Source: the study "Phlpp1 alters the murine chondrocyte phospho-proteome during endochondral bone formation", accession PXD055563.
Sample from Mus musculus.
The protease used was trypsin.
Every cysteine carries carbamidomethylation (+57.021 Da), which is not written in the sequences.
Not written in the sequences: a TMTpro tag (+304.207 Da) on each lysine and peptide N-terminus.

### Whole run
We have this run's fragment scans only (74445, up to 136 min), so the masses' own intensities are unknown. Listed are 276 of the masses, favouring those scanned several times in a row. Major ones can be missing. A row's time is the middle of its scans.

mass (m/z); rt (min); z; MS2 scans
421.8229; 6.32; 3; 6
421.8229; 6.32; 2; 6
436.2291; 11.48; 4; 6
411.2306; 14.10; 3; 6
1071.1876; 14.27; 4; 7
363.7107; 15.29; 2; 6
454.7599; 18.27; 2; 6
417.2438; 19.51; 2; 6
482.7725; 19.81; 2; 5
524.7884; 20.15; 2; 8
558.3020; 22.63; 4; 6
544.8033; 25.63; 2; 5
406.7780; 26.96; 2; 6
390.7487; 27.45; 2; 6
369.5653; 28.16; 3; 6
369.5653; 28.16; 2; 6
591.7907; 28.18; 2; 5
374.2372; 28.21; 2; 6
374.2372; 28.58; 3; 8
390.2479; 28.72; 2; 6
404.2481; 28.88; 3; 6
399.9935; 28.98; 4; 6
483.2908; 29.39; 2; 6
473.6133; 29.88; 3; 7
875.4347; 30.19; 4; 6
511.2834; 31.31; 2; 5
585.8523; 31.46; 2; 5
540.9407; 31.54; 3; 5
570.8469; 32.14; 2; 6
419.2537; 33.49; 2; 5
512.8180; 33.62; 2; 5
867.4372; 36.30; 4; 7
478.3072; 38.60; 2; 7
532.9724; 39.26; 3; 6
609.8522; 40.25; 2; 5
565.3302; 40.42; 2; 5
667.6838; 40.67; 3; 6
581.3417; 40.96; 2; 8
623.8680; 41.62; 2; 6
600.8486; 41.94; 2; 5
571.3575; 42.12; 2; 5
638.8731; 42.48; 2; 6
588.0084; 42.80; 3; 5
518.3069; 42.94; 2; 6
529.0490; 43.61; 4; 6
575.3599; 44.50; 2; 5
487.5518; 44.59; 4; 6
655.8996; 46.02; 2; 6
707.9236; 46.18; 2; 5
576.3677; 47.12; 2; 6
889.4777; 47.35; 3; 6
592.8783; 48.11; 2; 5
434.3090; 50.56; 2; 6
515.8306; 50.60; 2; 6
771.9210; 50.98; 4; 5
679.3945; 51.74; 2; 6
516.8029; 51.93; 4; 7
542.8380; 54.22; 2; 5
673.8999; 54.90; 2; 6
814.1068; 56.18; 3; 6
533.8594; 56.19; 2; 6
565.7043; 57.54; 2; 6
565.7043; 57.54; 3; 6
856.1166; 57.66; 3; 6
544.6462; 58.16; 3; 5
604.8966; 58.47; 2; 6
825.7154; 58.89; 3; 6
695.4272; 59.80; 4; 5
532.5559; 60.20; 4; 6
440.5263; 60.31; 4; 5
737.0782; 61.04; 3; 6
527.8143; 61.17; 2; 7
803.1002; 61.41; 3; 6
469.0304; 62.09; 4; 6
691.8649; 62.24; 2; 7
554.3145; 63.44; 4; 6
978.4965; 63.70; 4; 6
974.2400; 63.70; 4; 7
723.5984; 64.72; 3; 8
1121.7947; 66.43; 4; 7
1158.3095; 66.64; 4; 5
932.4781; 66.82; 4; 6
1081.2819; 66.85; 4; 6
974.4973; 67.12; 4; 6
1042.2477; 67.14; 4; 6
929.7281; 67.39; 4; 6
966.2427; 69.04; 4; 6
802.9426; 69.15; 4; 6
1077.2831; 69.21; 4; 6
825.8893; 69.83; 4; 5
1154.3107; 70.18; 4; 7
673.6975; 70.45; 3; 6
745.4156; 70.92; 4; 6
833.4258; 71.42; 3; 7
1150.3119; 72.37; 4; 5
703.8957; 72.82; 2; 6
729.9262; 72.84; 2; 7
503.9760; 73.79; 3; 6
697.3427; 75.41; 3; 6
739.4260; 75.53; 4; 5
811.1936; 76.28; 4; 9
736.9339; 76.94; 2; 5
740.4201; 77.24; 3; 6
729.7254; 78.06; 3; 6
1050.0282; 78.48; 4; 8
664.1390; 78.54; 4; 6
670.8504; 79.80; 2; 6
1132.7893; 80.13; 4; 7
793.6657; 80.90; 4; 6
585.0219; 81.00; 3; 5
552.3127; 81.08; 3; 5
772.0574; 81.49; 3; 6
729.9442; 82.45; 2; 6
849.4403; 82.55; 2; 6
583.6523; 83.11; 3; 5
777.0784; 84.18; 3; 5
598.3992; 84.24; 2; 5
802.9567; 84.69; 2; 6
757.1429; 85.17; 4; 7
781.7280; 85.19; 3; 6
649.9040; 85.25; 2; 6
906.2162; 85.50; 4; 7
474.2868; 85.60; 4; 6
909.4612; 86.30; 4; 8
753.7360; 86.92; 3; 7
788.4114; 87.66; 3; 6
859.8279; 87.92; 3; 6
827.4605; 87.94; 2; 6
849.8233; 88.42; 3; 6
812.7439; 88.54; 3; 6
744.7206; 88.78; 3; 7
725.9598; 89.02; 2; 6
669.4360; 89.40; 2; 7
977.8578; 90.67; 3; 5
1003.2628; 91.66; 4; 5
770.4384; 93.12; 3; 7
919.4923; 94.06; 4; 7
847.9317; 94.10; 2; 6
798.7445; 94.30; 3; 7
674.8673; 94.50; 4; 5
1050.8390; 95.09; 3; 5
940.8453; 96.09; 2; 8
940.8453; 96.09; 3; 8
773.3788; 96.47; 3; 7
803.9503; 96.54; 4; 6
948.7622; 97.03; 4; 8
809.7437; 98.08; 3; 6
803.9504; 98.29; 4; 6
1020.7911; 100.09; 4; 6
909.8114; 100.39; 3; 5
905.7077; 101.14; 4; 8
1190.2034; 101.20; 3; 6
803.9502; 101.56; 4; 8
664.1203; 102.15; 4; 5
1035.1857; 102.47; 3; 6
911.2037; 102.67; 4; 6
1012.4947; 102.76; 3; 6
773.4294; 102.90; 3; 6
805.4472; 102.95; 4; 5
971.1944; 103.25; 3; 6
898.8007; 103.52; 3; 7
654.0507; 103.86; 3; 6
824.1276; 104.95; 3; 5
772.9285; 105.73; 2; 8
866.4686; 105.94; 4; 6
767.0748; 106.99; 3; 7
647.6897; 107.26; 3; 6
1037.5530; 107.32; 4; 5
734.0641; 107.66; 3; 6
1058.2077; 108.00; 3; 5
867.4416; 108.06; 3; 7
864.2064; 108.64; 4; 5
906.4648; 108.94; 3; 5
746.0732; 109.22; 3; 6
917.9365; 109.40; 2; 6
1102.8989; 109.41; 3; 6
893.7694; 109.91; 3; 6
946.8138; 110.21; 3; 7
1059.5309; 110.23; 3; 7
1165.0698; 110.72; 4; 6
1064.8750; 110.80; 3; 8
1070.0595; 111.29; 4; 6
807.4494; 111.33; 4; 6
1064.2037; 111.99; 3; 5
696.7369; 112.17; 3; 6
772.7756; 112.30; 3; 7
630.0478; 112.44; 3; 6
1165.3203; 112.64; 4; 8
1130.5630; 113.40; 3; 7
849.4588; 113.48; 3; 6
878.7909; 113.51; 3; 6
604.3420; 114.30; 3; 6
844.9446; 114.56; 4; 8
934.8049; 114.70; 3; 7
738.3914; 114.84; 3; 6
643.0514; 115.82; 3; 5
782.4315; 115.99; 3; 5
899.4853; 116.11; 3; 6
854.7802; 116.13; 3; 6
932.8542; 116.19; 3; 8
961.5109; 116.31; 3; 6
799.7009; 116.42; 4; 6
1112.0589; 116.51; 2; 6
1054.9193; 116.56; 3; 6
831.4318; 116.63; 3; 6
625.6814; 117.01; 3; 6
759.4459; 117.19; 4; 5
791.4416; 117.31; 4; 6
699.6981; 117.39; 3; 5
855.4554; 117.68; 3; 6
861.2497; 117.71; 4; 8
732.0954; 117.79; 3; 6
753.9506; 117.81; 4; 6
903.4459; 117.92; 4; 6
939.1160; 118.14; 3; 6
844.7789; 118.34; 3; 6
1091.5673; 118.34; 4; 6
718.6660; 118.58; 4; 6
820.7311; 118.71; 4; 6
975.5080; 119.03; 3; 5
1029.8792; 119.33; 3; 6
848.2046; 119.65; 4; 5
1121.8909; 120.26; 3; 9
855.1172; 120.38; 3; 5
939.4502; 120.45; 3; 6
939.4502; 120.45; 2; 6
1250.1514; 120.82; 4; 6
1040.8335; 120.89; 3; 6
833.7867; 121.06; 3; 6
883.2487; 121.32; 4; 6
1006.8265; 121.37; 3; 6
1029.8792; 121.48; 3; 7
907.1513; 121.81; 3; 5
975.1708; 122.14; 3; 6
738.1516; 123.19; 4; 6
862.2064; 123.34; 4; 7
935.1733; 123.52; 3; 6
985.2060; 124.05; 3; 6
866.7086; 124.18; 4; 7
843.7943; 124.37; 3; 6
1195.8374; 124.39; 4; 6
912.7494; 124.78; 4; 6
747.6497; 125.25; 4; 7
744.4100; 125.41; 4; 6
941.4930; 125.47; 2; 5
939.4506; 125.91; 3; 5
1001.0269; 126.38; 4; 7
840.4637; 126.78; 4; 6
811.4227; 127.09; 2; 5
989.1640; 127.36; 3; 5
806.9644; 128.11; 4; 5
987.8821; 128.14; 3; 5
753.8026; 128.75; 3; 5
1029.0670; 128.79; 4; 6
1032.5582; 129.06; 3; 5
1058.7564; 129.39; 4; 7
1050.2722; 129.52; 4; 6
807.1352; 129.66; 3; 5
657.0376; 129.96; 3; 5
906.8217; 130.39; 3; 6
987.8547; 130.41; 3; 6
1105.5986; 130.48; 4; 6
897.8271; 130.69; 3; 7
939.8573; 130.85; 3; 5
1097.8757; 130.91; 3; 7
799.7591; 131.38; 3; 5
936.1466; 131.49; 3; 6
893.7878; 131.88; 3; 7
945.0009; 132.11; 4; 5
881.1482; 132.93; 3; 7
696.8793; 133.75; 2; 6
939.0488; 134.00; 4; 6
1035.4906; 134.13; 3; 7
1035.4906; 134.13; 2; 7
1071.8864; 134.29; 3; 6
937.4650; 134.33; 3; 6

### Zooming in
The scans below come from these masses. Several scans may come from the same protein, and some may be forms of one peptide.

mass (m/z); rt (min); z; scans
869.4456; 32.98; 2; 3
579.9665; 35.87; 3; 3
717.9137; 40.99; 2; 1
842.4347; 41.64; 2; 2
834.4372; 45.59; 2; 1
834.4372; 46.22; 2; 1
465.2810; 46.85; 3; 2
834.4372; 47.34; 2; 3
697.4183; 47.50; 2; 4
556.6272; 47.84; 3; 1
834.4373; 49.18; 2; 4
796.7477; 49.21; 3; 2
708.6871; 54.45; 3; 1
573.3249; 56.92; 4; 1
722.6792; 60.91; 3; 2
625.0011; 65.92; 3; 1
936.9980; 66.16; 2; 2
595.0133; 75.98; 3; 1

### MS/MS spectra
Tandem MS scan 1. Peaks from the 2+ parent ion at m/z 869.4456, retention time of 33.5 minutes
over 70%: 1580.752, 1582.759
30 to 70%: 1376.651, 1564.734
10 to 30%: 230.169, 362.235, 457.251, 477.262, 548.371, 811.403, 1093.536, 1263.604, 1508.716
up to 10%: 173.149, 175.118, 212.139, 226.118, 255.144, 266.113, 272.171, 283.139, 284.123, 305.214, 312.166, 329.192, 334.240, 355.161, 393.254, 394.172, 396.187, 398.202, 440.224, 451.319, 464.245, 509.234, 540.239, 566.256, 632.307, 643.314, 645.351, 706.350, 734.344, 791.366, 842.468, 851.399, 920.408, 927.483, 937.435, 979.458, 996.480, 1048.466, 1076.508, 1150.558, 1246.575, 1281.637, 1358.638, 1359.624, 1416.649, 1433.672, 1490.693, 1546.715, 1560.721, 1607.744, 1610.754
Rank 1: GP[Oxidation]P[Oxidation]GPQGPAGEQGPR
Reliability: 90%
Source protein: Collagen alpha-1(II) chain (Col2a1, P28481)
Identified fragments:
m/z 1376.65: y14
m/z 362.24: b1
m/z 457.25: y4
m/z 1263.60: y13
m/z 811.40: y8
m/z 1093.54: y11
m/z 305.21: whole tag
m/z 1150.56: y12
m/z 645.35: b4
m/z 255.14: y2-NH3
m/z 329.19: y3
m/z 1359.62: y14-NH3
m/z 312.17: y3-NH3
m/z 509.23: internal P[Oxidation]P[Oxidation]GPQ
m/z 226.12: internal GPA
m/z 851.40: y9-NH3
m/z 440.22: y4-NH3
m/z 927.48: b7
m/z 566.26: internal P[Oxidation]P[Oxidation]GPQG
m/z 643.31: y6
m/z 284.12: internal P[Oxidation]P[Oxidation]G
m/z 1076.51: y11-NH3
m/z 334.24: a1
m/z 175.12: y1
m/z 283.14: internal GPQ
m/z 996.48: y10
m/z 272.17: y2
m/z 540.24: internal PAGEQG
m/z 1246.58: y13-NH3
m/z 396.19: internal P[Oxidation]GPQ
m/z 979.46: y10-NH3
m/z 632.31: y13++
m/z 1281.64: b11
m/z 1358.64: y14-H2O
m/z 355.16: internal PAGE

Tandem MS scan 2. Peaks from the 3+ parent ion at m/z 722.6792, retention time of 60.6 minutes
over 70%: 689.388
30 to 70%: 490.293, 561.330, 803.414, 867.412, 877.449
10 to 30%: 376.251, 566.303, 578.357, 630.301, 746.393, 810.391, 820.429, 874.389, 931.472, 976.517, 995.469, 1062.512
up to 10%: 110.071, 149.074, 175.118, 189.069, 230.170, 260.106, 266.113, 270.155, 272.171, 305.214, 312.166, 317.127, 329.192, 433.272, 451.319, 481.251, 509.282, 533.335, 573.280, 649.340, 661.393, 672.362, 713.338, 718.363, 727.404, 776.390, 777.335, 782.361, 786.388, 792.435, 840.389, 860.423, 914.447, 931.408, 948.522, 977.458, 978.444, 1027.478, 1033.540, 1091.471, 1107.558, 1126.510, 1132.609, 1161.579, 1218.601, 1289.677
Rank 1: AGGAQMGVMQGPM[Oxidation]GPM[Oxidation]GPR
Reliability: 99%
Source protein: Collagen alpha-1(II) chain (Col2a1, P28481)
Identified fragments:
m/z 689.39: b5
m/z 877.45: b7
m/z 561.33: b4
m/z 490.29: b3
m/z 867.41: y9-CH4SO
m/z 820.43: b6
m/z 810.39: y8-CH4SO
m/z 566.30: y6-CH4SO
m/z 630.30: y6
m/z 976.52: b8
m/z 995.47: y10-CH4SO
m/z 376.25: b1
m/z 874.39: y8
m/z 931.41: y9
m/z 1126.51: y11-CH4SO
m/z 533.34: a4
m/z 329.19: y3
m/z 661.39: a5
m/z 509.28: y5-CH4SO
m/z 948.52: a8
m/z 260.11: internal QM
m/z 713.34: y7-CH4SO
m/z 1218.60: b10-NH3
m/z 305.21: whole tag
m/z 433.27: b2
m/z 175.12: y1
m/z 573.28: y5
m/z 189.07: internal MG
m/z 272.17: y2
m/z 312.17: y3-NH3
m/z 1107.56: b9
m/z 672.36: b5-NH3
m/z 792.44: a6
m/z 777.34: y7
m/z 860.42: b7-NH3
m/z 317.13: internal QMG

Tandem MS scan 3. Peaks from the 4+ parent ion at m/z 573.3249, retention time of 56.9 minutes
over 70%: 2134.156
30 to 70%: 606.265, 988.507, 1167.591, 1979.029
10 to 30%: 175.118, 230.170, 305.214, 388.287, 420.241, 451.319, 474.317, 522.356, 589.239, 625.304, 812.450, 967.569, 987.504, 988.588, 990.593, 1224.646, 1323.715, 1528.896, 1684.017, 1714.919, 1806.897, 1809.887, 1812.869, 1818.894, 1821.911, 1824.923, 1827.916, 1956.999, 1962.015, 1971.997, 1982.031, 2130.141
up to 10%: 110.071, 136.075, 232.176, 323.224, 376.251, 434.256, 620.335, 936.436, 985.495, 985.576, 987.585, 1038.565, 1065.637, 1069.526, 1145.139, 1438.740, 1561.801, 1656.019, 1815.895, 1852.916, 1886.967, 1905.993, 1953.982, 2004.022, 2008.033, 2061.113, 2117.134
Rank 1: DKDVWKPSSCR
Reliability: 99%
Source protein: Collagen alpha-1(II) chain (Col2a1, P28481)
Identified fragments:
m/z 606.27: y5
m/z 1323.72: y8
m/z 305.21: whole tag
m/z 967.57: b3
m/z 175.12: y1
m/z 1224.65: y7
m/z 420.24: b1
m/z 589.24: y5-NH3
m/z 1438.74: y9
m/z 1038.57: y6

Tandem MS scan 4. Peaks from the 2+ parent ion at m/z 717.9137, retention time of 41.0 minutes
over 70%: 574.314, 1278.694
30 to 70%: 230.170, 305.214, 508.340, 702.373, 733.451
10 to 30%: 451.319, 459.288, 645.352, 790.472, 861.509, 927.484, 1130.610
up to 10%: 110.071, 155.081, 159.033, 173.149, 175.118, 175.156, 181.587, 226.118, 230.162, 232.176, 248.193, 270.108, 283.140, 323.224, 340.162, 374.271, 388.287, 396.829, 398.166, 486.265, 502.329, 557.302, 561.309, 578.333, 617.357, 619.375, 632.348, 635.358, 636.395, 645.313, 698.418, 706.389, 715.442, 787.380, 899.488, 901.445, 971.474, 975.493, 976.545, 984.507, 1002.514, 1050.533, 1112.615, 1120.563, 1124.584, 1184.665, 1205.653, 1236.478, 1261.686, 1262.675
Rank 1: PGDAGPQGK
Reliability: 99%
Source protein: Collagen alpha-1(II) chain (Col2a1, P28481)
Identified fragments:
m/z 574.31: b3
m/z 305.21: whole tag
m/z 508.34: y2
m/z 733.45: y4
m/z 702.37: b5
m/z 861.51: y6
m/z 790.47: y5
m/z 645.35: b4
m/z 451.32: y1
m/z 927.48: b7
m/z 459.29: b2
m/z 899.49: a7
m/z 226.12: internal PQ
m/z 636.40: y3
m/z 617.36: a4
m/z 155.08: internal GP
m/z 976.55: y7
m/z 283.14: internal GPQ
m/z 984.51: b8
m/z 374.27: a1
m/z 715.44: y4-H2O
m/z 619.38: y3-NH3
m/z 340.16: internal GPQG

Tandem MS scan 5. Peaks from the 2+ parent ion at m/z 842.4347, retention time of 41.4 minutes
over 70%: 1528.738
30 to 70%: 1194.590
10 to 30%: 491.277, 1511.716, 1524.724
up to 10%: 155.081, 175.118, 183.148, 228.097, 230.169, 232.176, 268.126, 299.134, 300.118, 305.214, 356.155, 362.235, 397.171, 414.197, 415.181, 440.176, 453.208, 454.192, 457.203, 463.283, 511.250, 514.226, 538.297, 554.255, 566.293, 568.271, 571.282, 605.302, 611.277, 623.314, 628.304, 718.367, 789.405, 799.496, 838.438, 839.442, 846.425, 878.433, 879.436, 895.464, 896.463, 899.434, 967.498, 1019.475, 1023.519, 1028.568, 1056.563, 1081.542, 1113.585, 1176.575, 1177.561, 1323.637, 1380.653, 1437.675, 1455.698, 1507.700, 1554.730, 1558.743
Rank 1: GEP[Oxidation]GGAGPIGPP[Oxidation]GER
Reliability: 70%
Source protein: Collagen alpha-1(II) chain (Col2a1, P28481), if the peptide is right
Identified fragments:
m/z 491.28: b2
m/z 554.26: y5-NH3
m/z 846.43: b7
m/z 571.28: y5
m/z 628.30: y6
m/z 175.12: y1
m/z 611.28: y6-NH3
m/z 463.28: a2
m/z 457.20: y4-NH3
m/z 362.24: b1
m/z 356.16: internal P[Oxidation]GGAG
m/z 718.37: b5
m/z 1056.56: b9
m/z 789.41: b6
m/z 299.13: internal P[Oxidation]GGA
m/z 838.44: y8
m/z 1113.59: b10
m/z 1028.57: a9
m/z 1023.52: y11
m/z 397.17: internal PP[Oxidation]GE
m/z 300.12: internal EP[Oxidation]G
m/z 878.43: y9-NH3
m/z 453.21: internal P[Oxidation]GGAGP
m/z 228.10: internal P[Oxidation]GG
m/z 305.21: whole tag
m/z 895.46: y9

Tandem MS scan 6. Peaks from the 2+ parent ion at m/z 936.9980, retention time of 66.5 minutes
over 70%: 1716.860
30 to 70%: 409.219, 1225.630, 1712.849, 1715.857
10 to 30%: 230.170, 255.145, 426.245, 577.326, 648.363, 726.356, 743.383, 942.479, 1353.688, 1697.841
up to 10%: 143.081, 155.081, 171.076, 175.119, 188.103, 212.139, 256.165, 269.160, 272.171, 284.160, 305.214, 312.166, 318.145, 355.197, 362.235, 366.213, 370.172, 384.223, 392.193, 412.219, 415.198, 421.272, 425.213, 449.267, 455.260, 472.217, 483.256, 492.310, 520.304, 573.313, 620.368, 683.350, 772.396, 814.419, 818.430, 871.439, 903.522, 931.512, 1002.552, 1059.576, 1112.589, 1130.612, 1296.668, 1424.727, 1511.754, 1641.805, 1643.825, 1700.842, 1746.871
Rank 1: GSAGAP[Oxidation]GIAGAP[Oxidation]GFPGPR
Reliability: 75%
Source protein: Collagen alpha-1(II) chain (Col2a1, P28481), if the peptide is right
Identified fragments:
m/z 1225.63: y13
m/z 409.22: y4-NH3
m/z 648.36: b5
m/z 743.38: y7
m/z 577.33: b4
m/z 426.25: y4
m/z 1353.69: y15
m/z 255.15: y2-NH3
m/z 726.36: y7-NH3
m/z 942.48: y10
m/z 871.44: y9
m/z 362.24: b1
m/z 449.27: b2
m/z 620.37: a5
m/z 1424.73: y16
m/z 818.43: b7
m/z 520.30: b3
m/z 814.42: y8
m/z 171.08: internal P[Oxidation]G
m/z 1296.67: y14
m/z 483.26: internal P[Oxidation]GIAGA
m/z 1511.75: y17
m/z 175.12: y1
m/z 312.17: y3-NH3
m/z 931.51: b8
m/z 305.21: whole tag
m/z 1130.61: b11
m/z 492.31: a3
m/z 272.17: y2
m/z 1059.58: b10
m/z 284.16: internal P[Oxidation]GI
m/z 573.31: y5
m/z 1112.59: y12
m/z 155.08: internal PG
m/z 415.20: internal P[Oxidation]GFP
m/z 421.27: a2
m/z 1002.55: b9
m/z 355.20: internal AP[Oxidation]GI
m/z 143.08: internal P[Oxidation]G-CO
m/z 412.22: internal P[Oxidation]GIAG
m/z 318.15: internal P[Oxidation]GF
m/z 472.22: internal P[Oxidation]GFPG
m/z 903.52: a8

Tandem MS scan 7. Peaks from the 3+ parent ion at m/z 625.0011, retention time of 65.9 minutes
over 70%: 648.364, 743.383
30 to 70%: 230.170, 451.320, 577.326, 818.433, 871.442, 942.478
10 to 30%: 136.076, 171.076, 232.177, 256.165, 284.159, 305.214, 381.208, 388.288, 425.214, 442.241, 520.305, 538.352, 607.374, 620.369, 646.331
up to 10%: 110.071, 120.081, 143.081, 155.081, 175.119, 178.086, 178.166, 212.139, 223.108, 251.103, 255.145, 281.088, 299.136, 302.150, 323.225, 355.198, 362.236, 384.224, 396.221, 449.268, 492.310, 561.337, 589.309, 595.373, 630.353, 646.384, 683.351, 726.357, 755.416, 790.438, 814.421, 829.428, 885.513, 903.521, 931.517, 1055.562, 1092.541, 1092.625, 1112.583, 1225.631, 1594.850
Rank 1: GSAGAP[Oxidation]GIAGAPGFP[Oxidation]GPR
Reliability: 75%
Source protein: Collagen alpha-1(II) chain (Col2a1, P28481), if the peptide is right
Identified fragments:
m/z 648.36: b5
m/z 743.38: y7
m/z 818.43: b7
m/z 871.44: y9
m/z 577.33: b4
m/z 942.48: y10
m/z 171.08: internal P[Oxidation]G
m/z 425.21: y4-NH3
m/z 620.37: a5
m/z 305.21: whole tag
m/z 442.24: y4
m/z 284.16: internal P[Oxidation]GI
m/z 646.33: y6
m/z 520.31: b3
m/z 814.42: y8
m/z 726.36: y7-NH3
m/z 155.08: internal PG
m/z 143.08: internal P[Oxidation]G-CO
m/z 449.27: b2
m/z 175.12: y1
m/z 589.31: y5
m/z 255.15: y2-NH3
m/z 903.52: a8
m/z 355.20: internal AP[Oxidation]GI
m/z 1112.58: y12
m/z 362.24: b1
m/z 120.08: F immonium
m/z 302.15: internal PGF
m/z 1055.56: y11
m/z 790.44: a7
m/z 299.14: internal GAP[Oxidation]G
m/z 931.52: b8
m/z 1225.63: y13
m/z 492.31: a3
m/z 630.35: b5-H2O

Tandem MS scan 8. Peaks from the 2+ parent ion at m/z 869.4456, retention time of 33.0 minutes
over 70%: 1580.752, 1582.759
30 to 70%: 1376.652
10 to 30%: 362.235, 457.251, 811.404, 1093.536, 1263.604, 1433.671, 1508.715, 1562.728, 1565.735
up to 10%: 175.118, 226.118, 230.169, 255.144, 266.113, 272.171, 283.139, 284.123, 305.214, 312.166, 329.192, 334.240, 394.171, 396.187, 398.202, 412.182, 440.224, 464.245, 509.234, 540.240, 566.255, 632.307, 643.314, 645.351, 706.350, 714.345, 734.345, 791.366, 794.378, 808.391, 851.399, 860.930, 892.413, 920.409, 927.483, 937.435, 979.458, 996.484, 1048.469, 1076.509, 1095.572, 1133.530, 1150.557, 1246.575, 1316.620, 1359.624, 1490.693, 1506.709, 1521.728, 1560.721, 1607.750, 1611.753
The same precursor as scan 1. Shared peaks include that scan's y6, y8, y10, y11, y12, y13, y13++ and y14.
Rank 1: GP[Oxidation]P[Oxidation]GPQGPAGEQGPR
Reliability: 90%
Source protein: Collagen alpha-1(II) chain (Col2a1, P28481)
Identified fragments:
m/z 1376.65: y14
m/z 362.24: b1
m/z 457.25: y4
m/z 1263.60: y13
m/z 811.40: y8
m/z 1093.54: y11
m/z 1150.56: y12
m/z 645.35: b4
m/z 305.21: whole tag
m/z 255.14: y2-NH3
m/z 1359.62: y14-NH3
m/z 643.31: y6
m/z 851.40: y9-NH3
m/z 312.17: y3-NH3
m/z 329.19: y3
m/z 927.48: b7
m/z 334.24: a1
m/z 509.23: internal P[Oxidation]P[Oxidation]GPQ
m/z 226.12: internal GPA
m/z 566.26: internal P[Oxidation]P[Oxidation]GPQG
m/z 714.35: y7
m/z 440.22: y4-NH3
m/z 175.12: y1
m/z 272.17: y2
m/z 632.31: y13++
m/z 284.12: internal P[Oxidation]P[Oxidation]G
m/z 540.24: internal PAGEQG
m/z 396.19: internal P[Oxidation]GPQ
m/z 794.38: y8-NH3
m/z 283.14: internal GPQ
m/z 860.93: precursor-NH3++
m/z 979.46: y10-NH3
m/z 996.48: y10
m/z 1076.51: y11-NH3
m/z 1095.57: b9
m/z 1133.53: y12-NH3
m/z 1246.58: y13-NH3
m/z 412.18: internal EQGP

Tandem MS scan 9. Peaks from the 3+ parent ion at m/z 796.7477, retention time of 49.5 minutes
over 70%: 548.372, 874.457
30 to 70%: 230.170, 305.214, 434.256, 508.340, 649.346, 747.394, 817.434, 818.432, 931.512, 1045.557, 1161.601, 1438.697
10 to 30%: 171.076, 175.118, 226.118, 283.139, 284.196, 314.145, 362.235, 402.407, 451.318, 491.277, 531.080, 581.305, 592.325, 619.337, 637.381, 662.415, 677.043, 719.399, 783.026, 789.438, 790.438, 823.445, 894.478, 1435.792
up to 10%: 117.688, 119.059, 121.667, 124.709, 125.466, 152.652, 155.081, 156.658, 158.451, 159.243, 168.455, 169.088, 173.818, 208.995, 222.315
Rank 1: GETGPAGPQGAP[Oxidation]GPAGEEGK
Reliability: 70%
Source protein: Collagen alpha-1(II) chain (Col2a1, P28481), if the peptide is right
Identified fragments:
m/z 874.46: b7
m/z 649.35: b4
m/z 1161.60: y9
m/z 508.34: y2
m/z 305.21: whole tag
m/z 817.43: b6
m/z 226.12: internal GPA
m/z 451.32: y1
m/z 581.31: y9++
m/z 637.38: y3
m/z 491.28: b2
m/z 823.45: y5
m/z 790.44: a6 M+1
m/z 789.44: a6
m/z 592.33: b3
m/z 283.14: internal GPQ
m/z 894.48: y6
m/z 362.24: b1

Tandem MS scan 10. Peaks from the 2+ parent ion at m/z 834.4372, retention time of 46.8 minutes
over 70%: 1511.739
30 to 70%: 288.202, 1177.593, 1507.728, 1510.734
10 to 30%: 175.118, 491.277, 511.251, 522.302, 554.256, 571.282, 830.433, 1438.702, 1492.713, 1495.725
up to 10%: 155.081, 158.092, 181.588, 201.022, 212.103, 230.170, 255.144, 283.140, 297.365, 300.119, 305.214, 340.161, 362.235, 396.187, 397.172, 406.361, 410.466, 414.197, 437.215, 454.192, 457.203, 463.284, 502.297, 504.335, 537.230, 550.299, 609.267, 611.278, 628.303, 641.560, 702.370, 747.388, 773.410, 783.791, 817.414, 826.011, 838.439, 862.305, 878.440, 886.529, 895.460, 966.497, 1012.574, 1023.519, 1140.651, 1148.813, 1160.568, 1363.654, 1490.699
Rank 1: GEPGGAGPIGPP[Oxidation]GER
Reliability: 75%
Source protein: Collagen alpha-1(II) chain (Col2a1, P28481), if the peptide is right
Identified fragments:
m/z 1177.59: y13
m/z 175.12: y1
m/z 491.28: b2
m/z 830.43: b7
m/z 554.26: y5-NH3
m/z 571.28: y5
m/z 628.30: y6
m/z 611.28: y6-NH3
m/z 362.24: b1
m/z 457.20: y4-NH3
m/z 463.28: a2
m/z 838.44: y8
m/z 773.41: b6
m/z 895.46: y9
m/z 340.16: internal PGGAG
m/z 1023.52: y11
m/z 397.17: internal PP[Oxidation]GE
m/z 878.44: y9-NH3
m/z 1160.57: y13-NH3
m/z 300.12: internal P[Oxidation]GE
m/z 702.37: b5
m/z 283.14: internal PGGA
m/z 158.09: y1-NH3
m/z 437.22: internal PGGAGP
m/z 966.50: y10
m/z 305.21: whole tag
m/z 212.10: internal PGG

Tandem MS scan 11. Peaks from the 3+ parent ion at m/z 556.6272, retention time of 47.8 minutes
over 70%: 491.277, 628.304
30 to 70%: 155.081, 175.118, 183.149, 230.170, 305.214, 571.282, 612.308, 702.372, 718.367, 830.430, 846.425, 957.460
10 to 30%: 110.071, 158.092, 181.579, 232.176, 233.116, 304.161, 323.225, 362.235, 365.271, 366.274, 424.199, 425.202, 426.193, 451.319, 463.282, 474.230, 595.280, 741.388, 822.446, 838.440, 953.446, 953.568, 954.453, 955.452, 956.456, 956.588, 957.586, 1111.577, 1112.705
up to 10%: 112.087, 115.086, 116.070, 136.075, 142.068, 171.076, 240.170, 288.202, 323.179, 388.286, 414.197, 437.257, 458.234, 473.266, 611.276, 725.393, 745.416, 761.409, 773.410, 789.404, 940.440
Rank 1: GEPGGAGPIGPP[Oxidation]GER
Reliability: 70%
Source protein: Collagen alpha-1(II) chain (Col2a1, P28481), if the peptide is right
Identified fragments:
m/z 491.28: b2
m/z 628.30: y6
m/z 175.12: y1
m/z 305.21: whole tag
m/z 571.28: y5
m/z 702.37: b5
m/z 830.43: b7
m/z 362.24: b1
m/z 304.16: y2
m/z 463.28: a2
m/z 158.09: y1-NH3
m/z 474.23: y4
m/z 741.39: y7
m/z 838.44: y8
m/z 745.42: a6
m/z 773.41: b6
m/z 473.27: b2-H2O
m/z 611.28: y6-NH3
m/z 112.09: R-NH3 immonium

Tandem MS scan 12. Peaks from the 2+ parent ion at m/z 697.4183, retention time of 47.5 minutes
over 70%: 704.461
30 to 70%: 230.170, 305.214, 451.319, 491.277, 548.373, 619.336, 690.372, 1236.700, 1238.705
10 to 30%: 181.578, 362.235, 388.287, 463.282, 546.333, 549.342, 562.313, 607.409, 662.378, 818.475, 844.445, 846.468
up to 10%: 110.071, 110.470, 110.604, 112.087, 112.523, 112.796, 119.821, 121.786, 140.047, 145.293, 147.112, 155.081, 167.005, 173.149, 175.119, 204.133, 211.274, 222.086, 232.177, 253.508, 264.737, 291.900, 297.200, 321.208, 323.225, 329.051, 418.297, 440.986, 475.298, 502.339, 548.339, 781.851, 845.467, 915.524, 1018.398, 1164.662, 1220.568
Rank 1: GEAGAPGVK
Reliability: 99%
Source protein: Collagen alpha-1(II) chain (Col2a1, P28481)
Identified fragments:
m/z 704.46: y4
m/z 619.34: b4
m/z 690.37: b5
m/z 451.32: y1
m/z 305.21: whole tag
m/z 491.28: b2
m/z 662.38: a5
m/z 607.41: y3
m/z 463.28: a2
m/z 362.24: b1
m/z 844.45: b7
m/z 562.31: b3

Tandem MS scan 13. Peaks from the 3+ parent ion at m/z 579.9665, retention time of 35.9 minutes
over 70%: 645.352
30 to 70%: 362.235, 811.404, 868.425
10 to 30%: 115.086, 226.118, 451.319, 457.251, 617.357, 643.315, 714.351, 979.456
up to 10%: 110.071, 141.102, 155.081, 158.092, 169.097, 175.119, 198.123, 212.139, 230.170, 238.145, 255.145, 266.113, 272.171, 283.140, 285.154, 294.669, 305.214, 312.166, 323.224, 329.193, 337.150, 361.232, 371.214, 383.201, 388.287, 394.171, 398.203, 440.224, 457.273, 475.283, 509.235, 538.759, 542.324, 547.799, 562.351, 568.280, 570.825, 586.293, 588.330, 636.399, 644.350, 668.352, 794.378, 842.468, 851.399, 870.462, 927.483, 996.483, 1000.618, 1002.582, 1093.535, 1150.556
The same neutral mass as scan 1, at another charge, but 2 min later. Recurring here: that scan's y2, y3, y4, y6, y8, y10, y11 and y12.
Rank 1: GP[Oxidation]P[Oxidation]GPQGPAGEQGPR
Reliability: 90%
Source protein: Collagen alpha-1(II) chain (Col2a1, P28481)
Identified fragments:
m/z 645.35: b4
m/z 868.43: y9
m/z 811.40: y8
m/z 362.24: b1
m/z 643.32: y6
m/z 714.35: y7
m/z 979.46: y10-NH3
m/z 226.12: internal PQ
m/z 457.25: y4
m/z 617.36: a4
m/z 927.48: b7
m/z 305.21: whole tag
m/z 996.48: y10
m/z 255.15: y2-NH3
m/z 175.12: y1
m/z 329.19: y3
m/z 312.17: y3-NH3
m/z 155.08: internal GP
m/z 851.40: y9-NH3
m/z 870.46: b6
m/z 475.28: b2
m/z 457.27: b2-H2O
m/z 283.14: internal GPQ
m/z 440.22: y4-NH3
m/z 1150.56: y12
m/z 586.29: y5
m/z 141.10: internal PA-CO
m/z 272.17: y2
m/z 794.38: y8-NH3
m/z 588.33: b3
m/z 842.47: a6
m/z 568.28: y5-H2O
m/z 509.24: internal P[Oxidation]P[Oxidation]GPQ
m/z 198.12: internal PQ-CO
m/z 1093.54: y11
m/z 158.09: y1-NH3
m/z 169.10: internal PA
m/z 538.76: y11-NH3++

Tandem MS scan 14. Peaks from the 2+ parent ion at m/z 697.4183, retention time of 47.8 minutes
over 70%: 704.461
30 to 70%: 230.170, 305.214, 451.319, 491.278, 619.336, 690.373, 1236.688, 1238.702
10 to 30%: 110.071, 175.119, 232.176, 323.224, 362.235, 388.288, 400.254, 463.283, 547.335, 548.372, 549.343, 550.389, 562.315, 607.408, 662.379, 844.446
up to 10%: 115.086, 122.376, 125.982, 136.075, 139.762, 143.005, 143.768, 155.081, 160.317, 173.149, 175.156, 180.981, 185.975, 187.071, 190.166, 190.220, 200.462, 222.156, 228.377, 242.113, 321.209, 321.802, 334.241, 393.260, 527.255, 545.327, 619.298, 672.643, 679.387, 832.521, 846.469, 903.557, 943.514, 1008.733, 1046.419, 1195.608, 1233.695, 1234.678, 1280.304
The same precursor as scan 12 and at about the same time. The peaks in common include scan 12's b2, b3, b4, b5, b7, y1, y3 and y4.
Rank 1: GEAGAPGVK
Reliability: 99%
Source protein: Collagen alpha-1(II) chain (Col2a1, P28481)
Identified fragments:
m/z 704.46: y4
m/z 690.37: b5
m/z 619.34: b4
m/z 451.32: y1
m/z 305.21: whole tag
m/z 491.28: b2
m/z 662.38: a5
m/z 562.32: b3
m/z 362.24: b1
m/z 463.28: a2
m/z 550.39: y2
m/z 844.45: b7
m/z 607.41: y3
m/z 943.51: b8
m/z 155.08: internal PG
m/z 832.52: y6
m/z 903.56: y7
m/z 334.24: a1

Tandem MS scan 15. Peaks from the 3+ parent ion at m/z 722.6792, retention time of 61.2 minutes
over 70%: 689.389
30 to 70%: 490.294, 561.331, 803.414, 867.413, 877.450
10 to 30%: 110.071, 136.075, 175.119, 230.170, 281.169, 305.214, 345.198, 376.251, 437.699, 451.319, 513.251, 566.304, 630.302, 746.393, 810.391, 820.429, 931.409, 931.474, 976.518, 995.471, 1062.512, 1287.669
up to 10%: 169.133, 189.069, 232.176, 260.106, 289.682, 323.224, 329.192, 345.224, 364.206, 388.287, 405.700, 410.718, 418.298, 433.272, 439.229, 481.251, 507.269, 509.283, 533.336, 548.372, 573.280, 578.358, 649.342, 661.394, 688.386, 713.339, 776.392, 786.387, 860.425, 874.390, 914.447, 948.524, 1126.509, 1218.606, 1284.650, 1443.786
Same precursor as scan 2. Recurring here: scan 2's b7, b8, y1, y3, y5, y6, y8 and y9.
Rank 1: AGGAQMGVMQGPM[Oxidation]GPM[Oxidation]GPR
Reliability: 99%
Source protein: Collagen alpha-1(II) chain (Col2a1, P28481)
Identified fragments:
m/z 689.39: b5
m/z 877.45: b7
m/z 561.33: b4
m/z 490.29: b3
m/z 867.41: y9-CH4SO
m/z 566.30: y6-CH4SO
m/z 305.21: whole tag
m/z 976.52: b8
m/z 820.43: b6
m/z 810.39: y8-CH4SO
m/z 376.25: b1
m/z 630.30: y6
m/z 175.12: y1
m/z 931.41: y9
m/z 995.47: y10-CH4SO
m/z 437.70: y8++
m/z 329.19: y3
m/z 661.39: a5
m/z 1126.51: y11-CH4SO
m/z 948.52: a8
m/z 874.39: y8
m/z 509.28: y5-CH4SO
m/z 713.34: y7-CH4SO
m/z 533.34: a4
m/z 573.28: y5
m/z 260.11: internal QM
m/z 405.70: y8-CH4SO++
m/z 189.07: internal MG
m/z 433.27: b2
m/z 860.43: b7-NH3

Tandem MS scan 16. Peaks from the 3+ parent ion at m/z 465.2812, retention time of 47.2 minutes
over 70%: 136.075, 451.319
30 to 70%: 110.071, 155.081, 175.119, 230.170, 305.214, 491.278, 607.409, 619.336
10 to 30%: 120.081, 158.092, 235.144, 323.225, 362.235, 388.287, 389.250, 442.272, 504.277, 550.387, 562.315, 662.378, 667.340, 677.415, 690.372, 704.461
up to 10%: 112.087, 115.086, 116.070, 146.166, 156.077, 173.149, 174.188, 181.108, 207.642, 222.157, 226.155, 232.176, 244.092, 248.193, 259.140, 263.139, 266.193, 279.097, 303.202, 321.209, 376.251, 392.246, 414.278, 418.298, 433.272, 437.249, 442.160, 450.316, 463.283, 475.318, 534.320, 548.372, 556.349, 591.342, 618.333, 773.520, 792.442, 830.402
Same neutral mass as scan 12, in a different charge state and at about the same time. Recurring here: scan 12's b1, b2, b3, b4, b5, y1, y3 and y4.
Rank 1: GEAGAPGVK
Reliability: 99%
Source protein: Collagen alpha-1(II) chain (Col2a1, P28481)
Identified fragments:
m/z 451.32: y1
m/z 619.34: b4
m/z 305.21: whole tag
m/z 607.41: y3
m/z 491.28: b2
m/z 562.32: b3
m/z 690.37: b5
m/z 362.24: b1
m/z 662.38: a5
m/z 704.46: y4
m/z 550.39: y2
m/z 463.28: a2
m/z 534.32: a3
m/z 591.34: a4

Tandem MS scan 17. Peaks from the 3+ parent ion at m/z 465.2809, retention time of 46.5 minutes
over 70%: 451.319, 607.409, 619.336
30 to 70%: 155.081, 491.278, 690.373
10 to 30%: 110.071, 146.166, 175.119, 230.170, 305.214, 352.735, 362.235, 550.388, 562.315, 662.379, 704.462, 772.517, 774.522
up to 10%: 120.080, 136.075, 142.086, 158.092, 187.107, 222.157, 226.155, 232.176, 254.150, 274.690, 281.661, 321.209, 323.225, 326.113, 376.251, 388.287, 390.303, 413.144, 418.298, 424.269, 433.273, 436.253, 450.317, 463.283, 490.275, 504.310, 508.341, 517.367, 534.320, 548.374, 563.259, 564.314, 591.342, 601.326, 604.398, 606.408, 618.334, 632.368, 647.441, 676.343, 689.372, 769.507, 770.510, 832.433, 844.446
The same precursor as scan 16. Recurring here: scan 16's b2, b3, b4, b5, y1, y2, y3 and y4.
Rank 1: GEAGAPGVK
Reliability: 99%
Source protein: Collagen alpha-1(II) chain (Col2a1, P28481)
Identified fragments:
m/z 451.32: y1
m/z 619.34: b4
m/z 607.41: y3
m/z 155.08: internal PG
m/z 491.28: b2
m/z 690.37: b5
m/z 662.38: a5
m/z 562.32: b3
m/z 550.39: y2
m/z 305.21: whole tag
m/z 362.24: b1
m/z 704.46: y4
m/z 352.74: y4++
m/z 463.28: a2
m/z 254.15: internal PGV
m/z 534.32: a3
m/z 844.45: b7
m/z 591.34: a4
m/z 601.33: b4-H2O

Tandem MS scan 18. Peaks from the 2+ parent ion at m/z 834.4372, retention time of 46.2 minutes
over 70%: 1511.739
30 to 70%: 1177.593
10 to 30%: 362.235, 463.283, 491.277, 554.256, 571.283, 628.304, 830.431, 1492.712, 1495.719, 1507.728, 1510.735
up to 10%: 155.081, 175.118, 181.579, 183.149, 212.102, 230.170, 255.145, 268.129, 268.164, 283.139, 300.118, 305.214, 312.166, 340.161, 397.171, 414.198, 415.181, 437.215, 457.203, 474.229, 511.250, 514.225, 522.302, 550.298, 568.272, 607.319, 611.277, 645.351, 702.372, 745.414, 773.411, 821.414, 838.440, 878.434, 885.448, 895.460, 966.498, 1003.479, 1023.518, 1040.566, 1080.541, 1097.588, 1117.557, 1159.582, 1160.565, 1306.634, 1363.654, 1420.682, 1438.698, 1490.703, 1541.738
Rank 1: GEPGGAGPIGPP[Oxidation]GER
Reliability: 70%
Source protein: Collagen alpha-1(II) chain (Col2a1, P28481), if the peptide is right
Identified fragments:
m/z 1177.59: y13
m/z 491.28: b2
m/z 554.26: y5-NH3
m/z 830.43: b7
m/z 463.28: a2
m/z 571.28: y5
m/z 362.24: b1
m/z 628.30: y6
m/z 611.28: y6-NH3
m/z 175.12: y1
m/z 340.16: internal PGGAG
m/z 895.46: y9
m/z 838.44: y8
m/z 773.41: b6
m/z 1023.52: y11
m/z 457.20: y4-NH3
m/z 1160.57: y13-NH3
m/z 878.43: y9-NH3
m/z 966.50: y10
m/z 1040.57: b9
m/z 1306.63: y14
m/z 300.12: internal P[Oxidation]GE
m/z 1097.59: b10
m/z 702.37: b5
m/z 474.23: y4
m/z 283.14: internal PGGA
m/z 1080.54: y12
m/z 155.08: internal PG
m/z 745.41: a6
m/z 212.10: internal PGG
m/z 305.21: whole tag
m/z 821.41: y8-NH3
m/z 437.22: internal PGGAGP
m/z 645.35: b4
m/z 268.13: internal GPP[Oxidation]
m/z 1159.58: y13-H2O
m/z 268.16: internal GPI
m/z 397.17: internal PP[Oxidation]GE

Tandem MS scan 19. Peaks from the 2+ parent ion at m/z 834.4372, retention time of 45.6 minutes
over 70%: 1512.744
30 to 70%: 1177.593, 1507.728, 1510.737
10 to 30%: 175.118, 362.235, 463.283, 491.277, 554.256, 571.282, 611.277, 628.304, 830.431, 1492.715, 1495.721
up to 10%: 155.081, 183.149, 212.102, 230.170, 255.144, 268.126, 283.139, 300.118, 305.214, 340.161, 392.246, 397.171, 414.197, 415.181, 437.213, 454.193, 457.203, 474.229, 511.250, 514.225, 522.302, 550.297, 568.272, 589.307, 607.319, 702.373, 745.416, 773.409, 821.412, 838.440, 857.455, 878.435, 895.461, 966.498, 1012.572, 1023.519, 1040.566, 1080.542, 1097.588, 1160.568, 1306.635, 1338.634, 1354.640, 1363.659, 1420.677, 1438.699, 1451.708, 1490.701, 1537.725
Rank 1: GEPGGAGPIGPP[Oxidation]GER
Reliability: 70%
Source protein: Collagen alpha-1(II) chain (Col2a1, P28481), if the peptide is right
Identified fragments:
m/z 1177.59: y13
m/z 491.28: b2
m/z 554.26: y5-NH3
m/z 175.12: y1
m/z 571.28: y5
m/z 830.43: b7
m/z 611.28: y6-NH3
m/z 463.28: a2
m/z 628.30: y6
m/z 362.24: b1
m/z 895.46: y9
m/z 457.20: y4-NH3
m/z 340.16: internal PGGAG
m/z 838.44: y8
m/z 878.44: y9-NH3
m/z 1160.57: y13-NH3
m/z 305.21: whole tag
m/z 773.41: b6
m/z 702.37: b5
m/z 283.14: internal PGGA
m/z 155.08: internal PG
m/z 1023.52: y11
m/z 1080.54: y12
m/z 1012.57: a9
m/z 966.50: y10
m/z 300.12: internal P[Oxidation]GE
m/z 474.23: y4
m/z 1040.57: b9
m/z 1306.64: y14
m/z 821.41: y8-NH3
m/z 1097.59: b10
m/z 437.21: internal PGGAGP
m/z 212.10: internal PGG
m/z 397.17: internal PP[Oxidation]GE
m/z 745.42: a6

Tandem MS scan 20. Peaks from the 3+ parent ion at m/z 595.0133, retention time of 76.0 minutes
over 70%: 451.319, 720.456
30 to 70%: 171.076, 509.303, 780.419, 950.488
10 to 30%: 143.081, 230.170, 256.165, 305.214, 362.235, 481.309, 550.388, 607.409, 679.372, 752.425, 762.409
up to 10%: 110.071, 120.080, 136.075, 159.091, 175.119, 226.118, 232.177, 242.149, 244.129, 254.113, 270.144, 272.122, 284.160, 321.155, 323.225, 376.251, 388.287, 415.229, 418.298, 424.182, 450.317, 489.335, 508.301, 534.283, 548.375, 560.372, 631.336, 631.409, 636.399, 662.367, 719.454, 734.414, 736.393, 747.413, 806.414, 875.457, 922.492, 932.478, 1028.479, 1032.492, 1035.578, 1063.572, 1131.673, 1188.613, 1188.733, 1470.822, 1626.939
Rank 1: GFP[Oxidation]GTP[Oxidation]GLP[Oxidation]GVK
Reliability: 75%
Source protein: Collagen alpha-1(II) chain (Col2a1, P28481), if the peptide is right
Identified fragments:
m/z 720.46: y4
m/z 451.32: y1
m/z 509.30: b2
m/z 171.08: internal P[Oxidation]G
m/z 780.42: b5
m/z 950.49: b7
m/z 607.41: y3
m/z 679.37: b4
m/z 481.31: a2
m/z 550.39: y2
m/z 362.24: b1
m/z 143.08: internal P[Oxidation]G-CO
m/z 752.43: a5
m/z 305.21: whole tag
m/z 762.41: b5-H2O
m/z 932.48: b7-H2O
m/z 120.08: F immonium
m/z 875.46: b6-H2O
m/z 284.16: internal P[Oxidation]GL
m/z 1035.58: a8
m/z 254.11: internal P[Oxidation]GT-H2O
m/z 1063.57: b8
m/z 270.14: internal P[Oxidation]GV
m/z 272.12: internal P[Oxidation]GT
m/z 922.49: a7

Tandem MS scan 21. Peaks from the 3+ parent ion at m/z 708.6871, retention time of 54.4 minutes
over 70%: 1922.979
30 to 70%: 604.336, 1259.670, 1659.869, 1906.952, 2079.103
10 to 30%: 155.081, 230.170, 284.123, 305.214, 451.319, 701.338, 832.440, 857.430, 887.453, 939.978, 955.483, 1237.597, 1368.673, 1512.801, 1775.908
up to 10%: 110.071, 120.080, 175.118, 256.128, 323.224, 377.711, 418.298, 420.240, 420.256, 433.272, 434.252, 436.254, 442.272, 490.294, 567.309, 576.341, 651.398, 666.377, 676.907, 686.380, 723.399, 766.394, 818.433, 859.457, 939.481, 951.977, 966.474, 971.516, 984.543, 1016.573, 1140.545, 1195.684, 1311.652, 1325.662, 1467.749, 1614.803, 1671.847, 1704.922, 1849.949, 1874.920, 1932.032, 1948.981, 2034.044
Rank 1: QGNPGEPGEPGVSGPMGPR
Reliability: 90%
Source protein: Collagen alpha-1(II) chain (Col2a1, P28481)
Identified fragments:
m/z 604.34: b3
m/z 1237.60: y13
m/z 701.34: y7
m/z 305.21: whole tag
m/z 857.43: y9
m/z 887.45: b6
m/z 433.27: b1
m/z 175.12: y1
m/z 576.34: a3
m/z 859.46: a6
m/z 1140.55: y12
m/z 490.29: b2

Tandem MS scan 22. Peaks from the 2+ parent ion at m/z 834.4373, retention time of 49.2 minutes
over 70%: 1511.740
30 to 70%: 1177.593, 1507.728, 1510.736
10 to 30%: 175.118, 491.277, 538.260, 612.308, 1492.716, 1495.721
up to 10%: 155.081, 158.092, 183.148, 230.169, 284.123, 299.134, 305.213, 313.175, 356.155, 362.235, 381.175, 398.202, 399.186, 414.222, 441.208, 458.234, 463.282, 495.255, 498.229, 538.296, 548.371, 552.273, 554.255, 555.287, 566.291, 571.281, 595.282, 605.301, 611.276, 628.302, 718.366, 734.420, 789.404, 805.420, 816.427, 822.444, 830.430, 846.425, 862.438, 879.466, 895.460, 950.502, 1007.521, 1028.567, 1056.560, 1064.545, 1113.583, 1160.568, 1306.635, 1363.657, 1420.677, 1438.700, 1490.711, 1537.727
Rank 1: GEP[Oxidation]GGAGPIGPPGER
Reliability: 90%
Source protein: Collagen alpha-1(II) chain (Col2a1, P28481)
Identified fragments:
m/z 1177.59: y13
m/z 175.12: y1
m/z 491.28: b2
m/z 538.26: y5-NH3
m/z 612.31: y6
m/z 595.28: y6-NH3
m/z 846.43: b7
m/z 555.29: y5
m/z 362.24: b1
m/z 463.28: a2
m/z 879.47: y9
m/z 495.26: y11-H2O++
m/z 789.40: b6
m/z 305.21: whole tag
m/z 356.16: internal P[Oxidation]GGAG
m/z 822.44: y8
m/z 158.09: y1-NH3
m/z 718.37: b5
m/z 441.21: y4-NH3
m/z 1028.57: a9
m/z 862.44: y9-NH3
m/z 1160.57: y13-NH3
m/z 1306.64: y14
m/z 299.13: internal P[Oxidation]GGA
m/z 284.12: internal PGE
m/z 381.18: internal PPGE
m/z 1007.52: y11
m/z 805.42: y8-NH3
m/z 1113.58: b10
m/z 1064.55: y12
m/z 458.23: y4
m/z 1056.56: b9
m/z 950.50: y10

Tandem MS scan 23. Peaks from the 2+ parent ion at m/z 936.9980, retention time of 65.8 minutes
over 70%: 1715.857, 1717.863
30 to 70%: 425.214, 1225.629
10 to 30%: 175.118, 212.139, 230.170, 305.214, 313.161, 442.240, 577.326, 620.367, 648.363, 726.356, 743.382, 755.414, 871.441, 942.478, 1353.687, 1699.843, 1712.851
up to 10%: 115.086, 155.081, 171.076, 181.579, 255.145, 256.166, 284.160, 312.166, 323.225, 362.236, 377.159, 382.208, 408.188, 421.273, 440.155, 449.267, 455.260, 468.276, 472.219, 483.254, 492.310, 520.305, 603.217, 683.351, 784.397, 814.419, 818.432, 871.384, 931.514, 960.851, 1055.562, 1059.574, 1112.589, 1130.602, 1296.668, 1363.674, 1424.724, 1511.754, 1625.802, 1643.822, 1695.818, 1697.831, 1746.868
Rank 1: GSAGAP[Oxidation]GIAGAPGFP[Oxidation]GPR
Reliability: 75%
Source protein: Collagen alpha-1(II) chain (Col2a1, P28481), if the peptide is right
Identified fragments:
m/z 1225.63: y13
m/z 425.21: y4-NH3
m/z 648.36: b5
m/z 743.38: y7
m/z 577.33: b4
m/z 442.24: y4
m/z 175.12: y1
m/z 726.36: y7-NH3
m/z 1353.69: y15
m/z 942.48: y10
m/z 871.44: y9
m/z 305.21: whole tag
m/z 620.37: a5
m/z 255.15: y2-NH3
m/z 818.43: b7
m/z 1424.72: y16
m/z 362.24: b1
m/z 1296.67: y14
m/z 1511.75: y17
m/z 520.31: b3
m/z 449.27: b2
m/z 1059.57: b10
m/z 931.51: b8
m/z 483.25: internal P[Oxidation]GIAGA
m/z 1112.59: y12
m/z 492.31: a3
m/z 1055.56: y11
m/z 284.16: internal P[Oxidation]GI
m/z 171.08: internal P[Oxidation]G
m/z 1130.60: b11
m/z 814.42: y8
m/z 421.27: a2
m/z 472.22: internal PGFP[Oxidation]G
m/z 155.08: internal PG
m/z 312.17: y3-NH3

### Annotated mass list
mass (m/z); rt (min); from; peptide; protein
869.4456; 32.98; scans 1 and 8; GP[Oxidation]P[Oxidation]GPQGPAGEQGPR; Col2a1
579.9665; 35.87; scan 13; GP[Oxidation]P[Oxidation]GPQGPAGEQGPR; Col2a1
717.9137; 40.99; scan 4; PGDAGPQGK; Col2a1
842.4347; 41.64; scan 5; GEP[Oxidation]GGAGPIGPP[Oxidation]GER (uncertain); Col2a1, if the peptide is right
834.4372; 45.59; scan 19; GEPGGAGPIGPP[Oxidation]GER (uncertain); Col2a1, if the peptide is right
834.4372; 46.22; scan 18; GEPGGAGPIGPP[Oxidation]GER (uncertain); Col2a1, if the peptide is right
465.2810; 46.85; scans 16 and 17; GEAGAPGVK; Col2a1
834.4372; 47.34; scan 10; GEPGGAGPIGPP[Oxidation]GER (uncertain); Col2a1, if the peptide is right
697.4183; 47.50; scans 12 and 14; GEAGAPGVK; Col2a1
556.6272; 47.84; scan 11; GEPGGAGPIGPP[Oxidation]GER (uncertain); Col2a1, if the peptide is right
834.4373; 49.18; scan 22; GEP[Oxidation]GGAGPIGPPGER; Col2a1
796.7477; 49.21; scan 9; GETGPAGPQGAP[Oxidation]GPAGEEGK (uncertain); Col2a1, if the peptide is right
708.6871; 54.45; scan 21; QGNPGEPGEPGVSGPMGPR; Col2a1
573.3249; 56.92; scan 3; DKDVWKPSSCR; Col2a1
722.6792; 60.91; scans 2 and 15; AGGAQMGVMQGPM[Oxidation]GPM[Oxidation]GPR; Col2a1
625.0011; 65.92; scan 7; GSAGAP[Oxidation]GIAGAPGFP[Oxidation]GPR (uncertain); Col2a1, if the peptide is right
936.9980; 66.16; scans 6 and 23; GSAGAP[Oxidation]GIAGAPGFP[Oxidation]GPR (uncertain); Col2a1, if the peptide is right
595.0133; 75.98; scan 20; GFP[Oxidation]GTP[Oxidation]GLP[Oxidation]GVK (uncertain); Col2a1, if the peptide is right

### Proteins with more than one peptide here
- Scans 1, 2, 3, 4, 8, 12, 13, 14, 15, 16, 17, 21 and 22: 7 peptides of Collagen alpha-1(II) chain (Col2a1, P28481). These scans cover residues 43-53, 119-133, 191-209, 224-242, 300-308, 495-509 and 566-574 of its 1487 residues. Scans 5, 6, 7, 9, 10, 11, 18, 19, 20 and 23 may belong here too.